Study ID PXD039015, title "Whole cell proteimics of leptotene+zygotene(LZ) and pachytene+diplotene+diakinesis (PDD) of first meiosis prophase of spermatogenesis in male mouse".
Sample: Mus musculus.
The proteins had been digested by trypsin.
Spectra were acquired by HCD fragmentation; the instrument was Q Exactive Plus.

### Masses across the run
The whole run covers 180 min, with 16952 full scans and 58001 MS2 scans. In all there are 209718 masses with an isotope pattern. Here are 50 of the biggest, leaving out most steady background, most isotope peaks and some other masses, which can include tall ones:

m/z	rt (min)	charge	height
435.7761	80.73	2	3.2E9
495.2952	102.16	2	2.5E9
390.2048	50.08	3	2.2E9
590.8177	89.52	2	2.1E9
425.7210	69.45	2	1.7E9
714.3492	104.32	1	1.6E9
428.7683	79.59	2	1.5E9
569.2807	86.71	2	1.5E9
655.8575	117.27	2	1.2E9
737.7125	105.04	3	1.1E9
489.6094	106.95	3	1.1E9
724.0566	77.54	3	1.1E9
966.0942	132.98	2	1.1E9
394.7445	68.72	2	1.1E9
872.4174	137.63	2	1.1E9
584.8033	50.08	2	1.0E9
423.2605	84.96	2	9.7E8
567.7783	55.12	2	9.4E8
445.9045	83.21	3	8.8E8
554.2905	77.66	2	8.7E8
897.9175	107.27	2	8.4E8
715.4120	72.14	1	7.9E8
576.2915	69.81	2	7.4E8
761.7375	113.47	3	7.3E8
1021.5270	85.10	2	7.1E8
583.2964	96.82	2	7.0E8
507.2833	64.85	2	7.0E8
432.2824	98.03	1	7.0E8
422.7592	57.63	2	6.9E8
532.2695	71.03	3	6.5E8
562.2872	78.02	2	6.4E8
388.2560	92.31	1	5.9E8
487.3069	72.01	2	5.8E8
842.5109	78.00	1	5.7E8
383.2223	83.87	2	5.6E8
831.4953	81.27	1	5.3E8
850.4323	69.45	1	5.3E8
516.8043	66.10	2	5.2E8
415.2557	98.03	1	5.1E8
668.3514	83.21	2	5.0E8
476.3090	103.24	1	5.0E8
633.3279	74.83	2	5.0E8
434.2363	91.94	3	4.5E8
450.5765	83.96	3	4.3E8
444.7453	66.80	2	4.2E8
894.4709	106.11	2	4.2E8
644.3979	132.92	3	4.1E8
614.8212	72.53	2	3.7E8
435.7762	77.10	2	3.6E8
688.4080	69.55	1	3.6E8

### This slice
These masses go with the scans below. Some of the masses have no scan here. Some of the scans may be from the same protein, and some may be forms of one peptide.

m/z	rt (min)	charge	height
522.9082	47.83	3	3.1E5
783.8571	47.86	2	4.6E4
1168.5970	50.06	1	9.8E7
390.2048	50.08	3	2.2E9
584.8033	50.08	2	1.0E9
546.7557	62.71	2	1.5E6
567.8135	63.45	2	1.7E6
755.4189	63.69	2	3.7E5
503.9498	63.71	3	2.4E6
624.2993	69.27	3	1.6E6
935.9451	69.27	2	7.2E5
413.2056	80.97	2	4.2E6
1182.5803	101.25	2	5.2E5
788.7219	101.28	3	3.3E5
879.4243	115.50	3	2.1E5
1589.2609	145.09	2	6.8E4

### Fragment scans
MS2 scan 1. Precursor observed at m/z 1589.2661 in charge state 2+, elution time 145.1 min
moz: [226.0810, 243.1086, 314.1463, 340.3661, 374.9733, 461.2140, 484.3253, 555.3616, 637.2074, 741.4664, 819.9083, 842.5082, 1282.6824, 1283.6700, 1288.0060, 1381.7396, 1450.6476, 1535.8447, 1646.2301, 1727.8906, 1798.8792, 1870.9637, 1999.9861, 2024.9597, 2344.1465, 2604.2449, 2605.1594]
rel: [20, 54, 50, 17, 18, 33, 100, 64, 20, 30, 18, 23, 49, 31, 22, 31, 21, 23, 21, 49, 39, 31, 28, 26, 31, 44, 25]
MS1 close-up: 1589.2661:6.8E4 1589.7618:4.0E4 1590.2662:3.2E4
Proposed peptides:
1. NQAFIEMNTEEAANTMVNYYTSVAPVLR picked at isotope +1 (confidence 0.75)
2. NQAFIEMNTEEAAN(deam)TMVNYYTSVAPVLR (confidence 0.10)
Protein: Polypyrimidine tract-binding protein 1 (Ptbp1, P17225)
Assignments, taking the likeliest candidate: 484.3253 y4, 555.3616 y5, 741.4664 y7, 842.5082 y8, 1282.6824 y11, 1381.7396 y12, 1727.8906 y15, 243.1086 b2, 314.1463 b3, 461.2140 b4, 226.0810 b2-NH3

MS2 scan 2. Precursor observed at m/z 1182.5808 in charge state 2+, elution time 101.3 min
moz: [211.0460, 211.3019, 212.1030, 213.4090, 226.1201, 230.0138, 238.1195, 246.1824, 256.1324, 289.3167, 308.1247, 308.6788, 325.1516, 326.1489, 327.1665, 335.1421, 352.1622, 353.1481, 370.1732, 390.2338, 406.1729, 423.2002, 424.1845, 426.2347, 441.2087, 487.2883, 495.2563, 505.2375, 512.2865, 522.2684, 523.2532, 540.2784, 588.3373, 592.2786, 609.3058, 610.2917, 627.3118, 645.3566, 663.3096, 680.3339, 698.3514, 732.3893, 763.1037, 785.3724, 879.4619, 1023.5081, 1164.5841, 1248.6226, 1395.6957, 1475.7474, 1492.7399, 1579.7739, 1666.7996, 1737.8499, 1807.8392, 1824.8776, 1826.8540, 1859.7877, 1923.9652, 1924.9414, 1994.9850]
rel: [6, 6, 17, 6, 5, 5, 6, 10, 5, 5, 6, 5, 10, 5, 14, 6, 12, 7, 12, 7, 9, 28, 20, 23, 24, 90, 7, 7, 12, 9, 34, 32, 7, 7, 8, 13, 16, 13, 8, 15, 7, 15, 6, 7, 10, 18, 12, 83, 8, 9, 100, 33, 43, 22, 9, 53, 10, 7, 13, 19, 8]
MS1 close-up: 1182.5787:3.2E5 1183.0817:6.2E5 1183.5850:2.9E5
Proposed peptides:
1. NPGTAVSASSPFPQGSFSGTPGSVK (confidence 0.99)
Protein: Protein AF-10 (Mllt10, O54826)
Assignments: 246.1824 y2, 390.2338 y4, 487.2883 y5, 588.3373 y6, 645.3566 y7, 732.3893 y8, 879.4619 y9, 1023.5081 y11, 1248.6226 y13, 1395.6957 y14, 1492.7399 y15, 1579.7739 y16, 1666.7996 y17, 1737.8499 y18, 1824.8776 y19, 1923.9652 y20, 1994.9850 y21, 212.1030 b2, 370.1732 b4, 441.2087 b5, 540.2784 b6, 627.3118 b7, 698.3514 b8, 785.3724 b9, 1807.8392 y19-NH3, 352.1622 b4-H2O, 353.1481 b4-NH3, 423.2002 b5-H2O, 424.1845 b5-NH3, 522.2684 b6-H2O, 523.2532 b6-NH3, 609.3058 b7-H2O, 610.2917 b7-NH3, 680.3339 b8-H2O, 512.2865 a6, 226.1201 PQ internal, 327.1665 PGTA internal, 426.2347 PGTAV internal

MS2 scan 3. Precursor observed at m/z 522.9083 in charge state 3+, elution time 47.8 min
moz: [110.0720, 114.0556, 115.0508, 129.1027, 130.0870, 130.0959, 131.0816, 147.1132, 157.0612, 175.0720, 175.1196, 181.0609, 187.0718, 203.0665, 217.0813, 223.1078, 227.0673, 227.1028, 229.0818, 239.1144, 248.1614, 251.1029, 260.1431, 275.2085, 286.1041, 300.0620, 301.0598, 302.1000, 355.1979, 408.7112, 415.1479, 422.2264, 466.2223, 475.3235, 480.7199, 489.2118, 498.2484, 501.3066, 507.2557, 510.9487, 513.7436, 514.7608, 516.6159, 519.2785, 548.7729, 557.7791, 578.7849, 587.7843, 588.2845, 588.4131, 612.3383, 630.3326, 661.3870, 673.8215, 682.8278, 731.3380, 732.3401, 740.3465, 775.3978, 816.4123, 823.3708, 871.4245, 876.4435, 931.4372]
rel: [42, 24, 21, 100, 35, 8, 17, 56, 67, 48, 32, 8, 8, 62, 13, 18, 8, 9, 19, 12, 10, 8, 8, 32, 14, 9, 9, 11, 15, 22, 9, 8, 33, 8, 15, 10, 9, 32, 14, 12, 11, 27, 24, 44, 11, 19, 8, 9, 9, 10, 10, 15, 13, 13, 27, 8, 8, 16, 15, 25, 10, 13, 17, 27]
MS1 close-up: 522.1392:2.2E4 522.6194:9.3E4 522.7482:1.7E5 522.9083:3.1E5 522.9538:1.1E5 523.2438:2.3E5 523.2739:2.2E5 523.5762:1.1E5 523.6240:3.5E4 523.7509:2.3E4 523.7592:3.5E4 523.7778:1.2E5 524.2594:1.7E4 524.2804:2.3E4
Proposed peptides:
1. SDSYTHTQQPSSTK (confidence 0.99)
Protein: Protein AF-10 (Mllt10, O54826)
Assignments: 147.1132 y1, 248.1614 y2, 422.2264 y4, 519.2785 y5, 260.1431 y5++, 775.3978 y7, 876.4435 y8, 507.2557 y9++, 557.7791 y10++, 682.8278 y12++, 740.3465 y13++, 203.0665 b2, 129.1027 y1-H2O, 130.0870 y1-NH3, 498.2484 y9-H2O++, 548.7729 y10-H2O++, 673.8215 y12-H2O++, 731.3380 y13-H2O++, 175.0720 a2, 489.2118 SYTH internal, 110.0720 immonium H

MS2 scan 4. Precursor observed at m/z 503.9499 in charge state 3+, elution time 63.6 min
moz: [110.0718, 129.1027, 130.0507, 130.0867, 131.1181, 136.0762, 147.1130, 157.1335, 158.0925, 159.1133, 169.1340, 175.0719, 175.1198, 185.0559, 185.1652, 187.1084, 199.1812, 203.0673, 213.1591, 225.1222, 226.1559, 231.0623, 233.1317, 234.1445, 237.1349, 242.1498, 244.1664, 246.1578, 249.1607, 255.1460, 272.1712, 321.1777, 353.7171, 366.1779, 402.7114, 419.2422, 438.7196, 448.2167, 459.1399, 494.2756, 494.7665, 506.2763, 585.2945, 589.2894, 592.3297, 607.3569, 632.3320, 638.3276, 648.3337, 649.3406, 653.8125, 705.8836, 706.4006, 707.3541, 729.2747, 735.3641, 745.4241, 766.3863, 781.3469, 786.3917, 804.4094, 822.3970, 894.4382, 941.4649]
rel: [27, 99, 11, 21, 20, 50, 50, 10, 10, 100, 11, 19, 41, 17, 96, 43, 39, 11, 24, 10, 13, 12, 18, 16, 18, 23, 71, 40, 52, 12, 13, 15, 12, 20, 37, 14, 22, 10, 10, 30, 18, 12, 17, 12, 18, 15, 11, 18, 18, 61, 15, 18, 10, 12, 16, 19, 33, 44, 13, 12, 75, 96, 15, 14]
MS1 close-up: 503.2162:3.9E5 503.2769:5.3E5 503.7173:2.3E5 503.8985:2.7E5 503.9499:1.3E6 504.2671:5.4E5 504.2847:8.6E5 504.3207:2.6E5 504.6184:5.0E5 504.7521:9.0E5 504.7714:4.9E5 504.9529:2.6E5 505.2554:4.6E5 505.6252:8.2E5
Proposed peptides:
1. VLKQ(deam)VHPDTGISSK (confidence 0.95)
Protein: Histone H2B type 1-C/E/G (H2bc4, Q6ZWY9) (or a close relative)
Assignments: 147.1130 y1, 234.1445 y2, 321.1777 y3, 592.3297 y6, 707.3541 y7, 804.4094 y8, 402.7114 y8++, 941.4649 y9, 585.2945 y11++, 649.3406 y12++, 705.8836 y13++, 213.1591 b2, 353.7171 b6++, 129.1027 y1-H2O, 130.0867 y1-NH3, 786.3917 y8-H2O, 185.1652 a2, 366.1779 Q(deam)VH internal, 494.2756 KQ(deam)VH internal, 110.0718 immonium H

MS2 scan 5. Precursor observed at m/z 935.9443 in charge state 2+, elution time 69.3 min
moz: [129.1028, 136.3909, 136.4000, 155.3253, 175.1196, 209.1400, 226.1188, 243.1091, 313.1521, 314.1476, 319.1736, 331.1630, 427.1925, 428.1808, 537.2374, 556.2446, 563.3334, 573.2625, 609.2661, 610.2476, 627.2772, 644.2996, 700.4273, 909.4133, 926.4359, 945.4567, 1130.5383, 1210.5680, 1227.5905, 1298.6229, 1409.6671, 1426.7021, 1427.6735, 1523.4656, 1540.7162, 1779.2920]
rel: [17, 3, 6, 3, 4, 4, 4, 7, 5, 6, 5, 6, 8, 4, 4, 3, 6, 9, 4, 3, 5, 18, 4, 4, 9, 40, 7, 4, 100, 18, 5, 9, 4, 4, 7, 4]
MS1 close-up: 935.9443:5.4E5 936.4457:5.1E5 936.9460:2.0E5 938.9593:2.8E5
Proposed peptides:
1. DSKNQAPGQPGASQWGSR (confidence 0.90)
Protein: DAZ-associated protein 1 (Dazap1, Q9JII5)
Assignments: 175.1196 y1, 319.1736 y3, 945.4567 y9, 1130.5383 y11, 1227.5905 y12, 1298.6229 y13, 1540.7162 y15, 331.1630 b3, 573.2625 b5, 644.2996 b6, 926.4359 b9, 1210.5680 y12-NH3, 1409.6671 y14-NH3, 313.1521 b3-H2O, 427.1925 b4-H2O, 428.1808 b4-NH3, 627.2772 b6-NH3, 909.4133 b9-NH3, 226.1188 QP internal, 243.1091 NQ internal, 314.1476 NQA internal

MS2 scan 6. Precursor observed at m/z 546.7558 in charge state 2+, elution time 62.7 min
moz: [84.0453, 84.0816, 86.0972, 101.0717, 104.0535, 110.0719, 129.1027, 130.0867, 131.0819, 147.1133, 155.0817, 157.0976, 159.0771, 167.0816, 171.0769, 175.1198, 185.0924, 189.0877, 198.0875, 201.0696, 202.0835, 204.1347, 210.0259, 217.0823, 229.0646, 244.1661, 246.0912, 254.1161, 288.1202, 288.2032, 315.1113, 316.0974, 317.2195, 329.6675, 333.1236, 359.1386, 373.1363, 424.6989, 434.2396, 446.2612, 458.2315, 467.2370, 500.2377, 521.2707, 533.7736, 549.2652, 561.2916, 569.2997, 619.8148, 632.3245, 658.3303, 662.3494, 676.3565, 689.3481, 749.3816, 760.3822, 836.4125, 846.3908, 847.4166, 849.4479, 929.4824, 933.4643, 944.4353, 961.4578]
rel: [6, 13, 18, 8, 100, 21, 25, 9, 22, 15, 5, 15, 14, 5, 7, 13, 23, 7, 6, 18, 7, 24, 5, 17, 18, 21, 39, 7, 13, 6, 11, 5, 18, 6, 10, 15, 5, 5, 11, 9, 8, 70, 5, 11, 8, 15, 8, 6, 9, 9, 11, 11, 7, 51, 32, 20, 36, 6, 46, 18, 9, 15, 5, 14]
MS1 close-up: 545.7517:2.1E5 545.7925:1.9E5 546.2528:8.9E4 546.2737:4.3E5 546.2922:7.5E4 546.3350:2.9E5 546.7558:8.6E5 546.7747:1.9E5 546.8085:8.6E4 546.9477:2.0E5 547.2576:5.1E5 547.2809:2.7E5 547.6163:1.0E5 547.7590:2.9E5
Proposed peptides:
1. MNSAGADEIGK (confidence 0.99)
Protein: DAZ-associated protein 1 (Dazap1, Q9JII5)
Assignments: 147.1133 y1, 204.1347 y2, 317.2195 y3, 446.2612 y4, 561.2916 y5, 632.3245 y6, 689.3481 y7, 760.3822 y8, 847.4166 y9, 961.4578 y10, 246.0912 b2, 333.1236 b3, 129.1027 y1-H2O, 130.0867 y1-NH3, 944.4353 y10-NH3, 229.0646 b2-NH3, 315.1113 b3-H2O, 316.0974 b3-NH3, 131.0819 SA-CO internal, 159.0771 SA internal, 202.0835 NS internal, 373.1363 GADE internal, 84.0453 immonium E-H2O, 84.0816 immonium K-NH3, 86.0972 immonium L/I, 104.0535 immonium M
Likely interfering peptide: TDALTAHSAIHGTTSR [z=3] - 175.1198 y1, 217.0823 b2, 288.1202 b3, 521.2707 y5, 658.3303 y6, 929.4824 y9

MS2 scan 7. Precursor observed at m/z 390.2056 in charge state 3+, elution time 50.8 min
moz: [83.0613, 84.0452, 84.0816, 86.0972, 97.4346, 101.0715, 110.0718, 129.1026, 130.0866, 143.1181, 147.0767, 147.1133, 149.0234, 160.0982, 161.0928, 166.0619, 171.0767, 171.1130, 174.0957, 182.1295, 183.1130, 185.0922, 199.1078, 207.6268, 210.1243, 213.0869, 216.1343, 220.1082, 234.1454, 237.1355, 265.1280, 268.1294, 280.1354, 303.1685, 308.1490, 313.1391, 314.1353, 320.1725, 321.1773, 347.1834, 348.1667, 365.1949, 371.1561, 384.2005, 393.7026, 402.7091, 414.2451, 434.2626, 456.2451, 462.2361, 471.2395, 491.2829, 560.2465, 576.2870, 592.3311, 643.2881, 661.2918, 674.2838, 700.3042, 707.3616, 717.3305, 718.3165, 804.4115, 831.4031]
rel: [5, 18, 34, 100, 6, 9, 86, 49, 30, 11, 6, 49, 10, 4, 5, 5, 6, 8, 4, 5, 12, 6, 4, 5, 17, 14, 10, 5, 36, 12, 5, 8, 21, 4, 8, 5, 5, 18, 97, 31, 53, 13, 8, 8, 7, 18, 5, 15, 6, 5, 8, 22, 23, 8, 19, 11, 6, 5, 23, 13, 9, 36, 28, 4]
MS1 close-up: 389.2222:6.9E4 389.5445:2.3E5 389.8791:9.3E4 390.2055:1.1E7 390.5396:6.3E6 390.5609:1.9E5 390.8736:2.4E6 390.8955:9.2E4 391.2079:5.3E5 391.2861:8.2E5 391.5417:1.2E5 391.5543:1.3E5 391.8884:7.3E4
Against scan 4, this peptide measures about 341.23 Da lighter. The peaks in common include that scan's y1, y2, y3, y6, y7, y8 and y8++.
Proposed peptides:
1. QVHPDTGISSK (confidence 0.99)
Protein: Histone H2B type 1-C/E/G (H2bc4, Q6ZWY9) (or a close relative)
Assignments: 147.1133 y1, 234.1454 y2, 321.1773 y3, 161.0928 y3++, 434.2626 y4, 491.2829 y5, 592.3311 y6, 707.3616 y7, 804.4115 y8, 402.7091 y8++, 471.2395 y9++, 365.1949 b3, 129.1026 y1-H2O, 130.0866 y1-NH3, 216.1343 y2-H2O, 303.1685 y3-H2O, 393.7026 y8-H2O++, 462.2361 y9-H2O++, 210.1243 b2-H2O, 347.1834 b3-H2O, 348.1667 b3-NH3, 174.0957 b3-H2O++, 560.2465 b5-NH3, 280.1354 b5-H2O++, 661.2918 b6-NH3, 717.3305 b7-H2O, 718.3165 b7-NH3, 831.4031 b8-NH3, 101.0715 a1, 384.2005 prec-H2O+++, 143.1181 GI-CO internal, 171.1130 GI internal, 185.0922 PD-CO internal, 213.0869 PD internal, 237.1355 VH internal, 314.1353 PDT internal, 371.1561 PDTG internal, 84.0452 immonium Q-NH3, 84.0816 immonium K-NH3, 86.0972 immonium L/I, 110.0718 immonium H

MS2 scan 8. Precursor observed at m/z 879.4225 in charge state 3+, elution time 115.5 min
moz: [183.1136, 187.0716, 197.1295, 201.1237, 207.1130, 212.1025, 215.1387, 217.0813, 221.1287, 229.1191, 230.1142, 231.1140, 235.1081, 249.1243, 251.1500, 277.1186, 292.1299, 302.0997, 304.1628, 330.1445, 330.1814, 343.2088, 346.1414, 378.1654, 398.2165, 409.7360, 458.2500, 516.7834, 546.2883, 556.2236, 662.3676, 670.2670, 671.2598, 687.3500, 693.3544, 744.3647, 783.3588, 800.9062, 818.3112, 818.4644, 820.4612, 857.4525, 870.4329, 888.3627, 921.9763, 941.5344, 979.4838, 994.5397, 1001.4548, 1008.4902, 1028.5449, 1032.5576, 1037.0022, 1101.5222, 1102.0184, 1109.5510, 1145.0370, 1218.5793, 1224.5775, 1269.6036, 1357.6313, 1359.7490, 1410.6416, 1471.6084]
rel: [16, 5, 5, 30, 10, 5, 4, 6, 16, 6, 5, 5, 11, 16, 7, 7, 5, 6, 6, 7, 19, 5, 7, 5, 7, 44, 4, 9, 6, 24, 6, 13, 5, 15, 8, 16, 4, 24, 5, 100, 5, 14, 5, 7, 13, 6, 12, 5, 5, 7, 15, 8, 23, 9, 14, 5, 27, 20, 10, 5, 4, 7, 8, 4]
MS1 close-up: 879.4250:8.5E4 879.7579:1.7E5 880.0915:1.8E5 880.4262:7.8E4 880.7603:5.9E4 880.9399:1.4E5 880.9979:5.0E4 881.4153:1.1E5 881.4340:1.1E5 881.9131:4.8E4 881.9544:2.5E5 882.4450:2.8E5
Proposed peptides:
1. VTFSEDDEIINPEDVDPSVGRFR (confidence 0.99)
Protein: Nuclear inhibitor of protein phosphatase 1 (Ppp1r8, Q8R3G1)
Assignments: 818.4644 y7, 409.7360 y7++, 1032.5576 y9, 516.7834 y9++, 687.3500 y12++, 744.3647 y13++, 800.9062 y14++, 857.4525 y15++, 921.9763 y16++, 979.4838 y17++, 1037.0022 y18++, 1101.5222 y19++, 1145.0370 y20++, 1218.5793 y21++, 201.1237 b2, 458.2500 y8-H2O++, 183.1136 b2-H2O, 330.1814 b3-H2O, 207.1130 FS-CO internal, 212.1025 NP internal, 217.0813 SE internal, 221.1287 TF-CO internal, 231.1140 TF-H2O internal, 235.1081 FS internal, 249.1243 TF internal, 556.2236 PEDVD internal, 1102.0184 y19++ isotope

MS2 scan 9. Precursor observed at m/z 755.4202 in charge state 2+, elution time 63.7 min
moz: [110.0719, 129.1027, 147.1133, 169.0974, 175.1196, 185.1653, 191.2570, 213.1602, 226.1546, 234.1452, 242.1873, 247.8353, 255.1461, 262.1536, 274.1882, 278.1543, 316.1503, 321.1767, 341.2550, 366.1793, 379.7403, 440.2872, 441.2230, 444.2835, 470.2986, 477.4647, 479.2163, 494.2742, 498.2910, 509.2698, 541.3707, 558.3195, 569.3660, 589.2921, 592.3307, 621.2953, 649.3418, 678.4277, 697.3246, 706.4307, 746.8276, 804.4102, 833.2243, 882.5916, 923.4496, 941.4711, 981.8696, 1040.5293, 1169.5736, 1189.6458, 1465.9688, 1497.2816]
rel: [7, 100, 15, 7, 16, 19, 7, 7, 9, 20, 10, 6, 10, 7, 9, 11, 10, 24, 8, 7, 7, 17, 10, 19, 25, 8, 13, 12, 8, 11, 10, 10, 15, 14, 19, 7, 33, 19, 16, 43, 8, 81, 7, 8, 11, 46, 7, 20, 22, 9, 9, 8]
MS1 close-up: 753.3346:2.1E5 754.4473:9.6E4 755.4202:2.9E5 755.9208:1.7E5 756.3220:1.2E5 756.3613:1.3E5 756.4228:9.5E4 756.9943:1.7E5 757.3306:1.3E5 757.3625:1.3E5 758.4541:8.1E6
The same neutral mass as scan 4, at another charge and at about the same time. Recurring here: that scan's b2, y1, y2, y3, y6, y8, y9 and y12++.
Proposed peptides:
1. VLKQ(deam)VHPDTGISSK (confidence 0.99)
Protein: Histone H2B type 1-C/E/G (H2bc4, Q6ZWY9) (or a close relative)
Assignments: 147.1133 y1, 234.1452 y2, 321.1767 y3, 592.3307 y6, 804.4102 y8, 941.4711 y9, 1040.5293 y10, 1169.5736 y11, 649.3418 y12++, 213.1602 b2, 341.2550 b3, 470.2986 b4, 569.3660 b5, 706.4307 b6, 129.1027 y1-H2O, 185.1653 a2, 541.3707 a5, 678.4277 a6, 242.1873 LK internal, 366.1793 Q(deam)VH internal, 494.2742 KQ(deam)VH internal, 110.0719 immonium H

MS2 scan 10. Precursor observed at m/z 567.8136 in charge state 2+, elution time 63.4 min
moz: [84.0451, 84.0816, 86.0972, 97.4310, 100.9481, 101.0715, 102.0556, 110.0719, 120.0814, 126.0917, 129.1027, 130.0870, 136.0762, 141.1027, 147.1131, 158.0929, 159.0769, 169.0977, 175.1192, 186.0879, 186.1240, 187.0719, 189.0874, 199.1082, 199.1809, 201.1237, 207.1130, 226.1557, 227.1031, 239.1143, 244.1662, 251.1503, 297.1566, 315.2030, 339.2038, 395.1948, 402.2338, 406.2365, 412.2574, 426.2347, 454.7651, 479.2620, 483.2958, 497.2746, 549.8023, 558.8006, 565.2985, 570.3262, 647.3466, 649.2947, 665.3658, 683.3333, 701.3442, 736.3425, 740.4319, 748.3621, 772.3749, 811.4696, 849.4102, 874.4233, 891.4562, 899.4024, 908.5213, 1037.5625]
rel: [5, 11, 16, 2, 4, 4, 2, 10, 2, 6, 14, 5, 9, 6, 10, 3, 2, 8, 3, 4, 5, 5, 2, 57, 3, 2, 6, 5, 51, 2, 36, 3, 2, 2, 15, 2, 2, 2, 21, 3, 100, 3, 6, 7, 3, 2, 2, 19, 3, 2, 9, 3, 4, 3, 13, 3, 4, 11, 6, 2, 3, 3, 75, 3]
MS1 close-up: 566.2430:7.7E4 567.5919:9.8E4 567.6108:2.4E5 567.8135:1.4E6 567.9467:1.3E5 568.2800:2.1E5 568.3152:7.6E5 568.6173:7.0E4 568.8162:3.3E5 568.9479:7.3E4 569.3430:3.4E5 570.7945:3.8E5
Proposed peptides:
1. PEPAK(ac)SAPAPK (confidence 0.99)
Protein: Histone H2B type 1-C/E/G (H2bc4, Q6ZWY9) (or a close relative)
Assignments: 147.1131 y1, 244.1662 y2, 315.2030 y3, 412.2574 y4, 483.2958 y5, 570.3262 y6, 740.4319 y7, 811.4696 y8, 406.2365 y8++, 908.5213 y9, 454.7651 y9++, 1037.5625 y10, 227.1031 b2, 395.1948 b4, 565.2985 b5, 891.4562 b9, 129.1027 y1-H2O, 130.0870 y1-NH3, 226.1557 y2-H2O, 199.1082 a2, 141.1027 PA-CO internal, 159.0769 SA internal, 169.0977 PA internal, 339.2038 PAK(ac) internal, 426.2347 PAK(ac)S internal, 497.2746 PAK(ac)SA internal, 84.0451 immonium E-H2O, 84.0816 immonium K-NH3, 102.0556 immonium E, 126.0917 immonium K(ac)-NH3

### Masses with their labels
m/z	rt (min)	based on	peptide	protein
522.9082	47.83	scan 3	SDSYTHTQQPSSTK	Mllt10
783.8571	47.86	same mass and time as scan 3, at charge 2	SDSYTHTQQPSSTK	Mllt10
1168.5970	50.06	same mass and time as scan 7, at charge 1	QVHPDTGISSK	H2bc4 (or a close relative)
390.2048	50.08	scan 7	QVHPDTGISSK	H2bc4 (or a close relative)
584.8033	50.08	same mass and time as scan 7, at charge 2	QVHPDTGISSK	H2bc4 (or a close relative)
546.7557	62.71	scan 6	MNSAGADEIGK	Dazap1
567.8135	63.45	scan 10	PEPAK(ac)SAPAPK	H2bc4 (or a close relative)
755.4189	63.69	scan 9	VLKQ(deam)VHPDTGISSK	H2bc4 (or a close relative)
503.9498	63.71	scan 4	VLKQ(deam)VHPDTGISSK	H2bc4 (or a close relative)
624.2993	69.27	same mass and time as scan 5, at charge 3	DSKNQAPGQPGASQWGSR	Dazap1
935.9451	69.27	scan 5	DSKNQAPGQPGASQWGSR	Dazap1
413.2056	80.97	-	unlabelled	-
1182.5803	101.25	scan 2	NPGTAVSASSPFPQGSFSGTPGSVK	Mllt10
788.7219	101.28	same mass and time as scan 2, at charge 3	NPGTAVSASSPFPQGSFSGTPGSVK	Mllt10
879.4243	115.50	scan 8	VTFSEDDEIINPEDVDPSVGRFR	Ppp1r8
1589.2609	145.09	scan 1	NQAFIEMNTEEAANTMVNYYTSVAPVLR picked at isotope +1 (uncertain)	Ptbp1

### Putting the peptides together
- Scans 2 and 3: 2 peptides of Protein AF-10 (Mllt10, O54826). These scans cover residues 337-361 and 384-397 of its 1068 residues.
- Scans 4, 7, 9 and 10: 3 peptides of Histone H2B type 1-C/E/G (H2bc4, Q6ZWY9). These scans cover residues 2-12 and 45-58 of its 126 residues. Each could also come from a close relative.
- Scans 5 and 6: 2 peptides of DAZ-associated protein 1 (Dazap1, Q9JII5). These scans cover residues 1-11 and 192-209 of its 406 residues.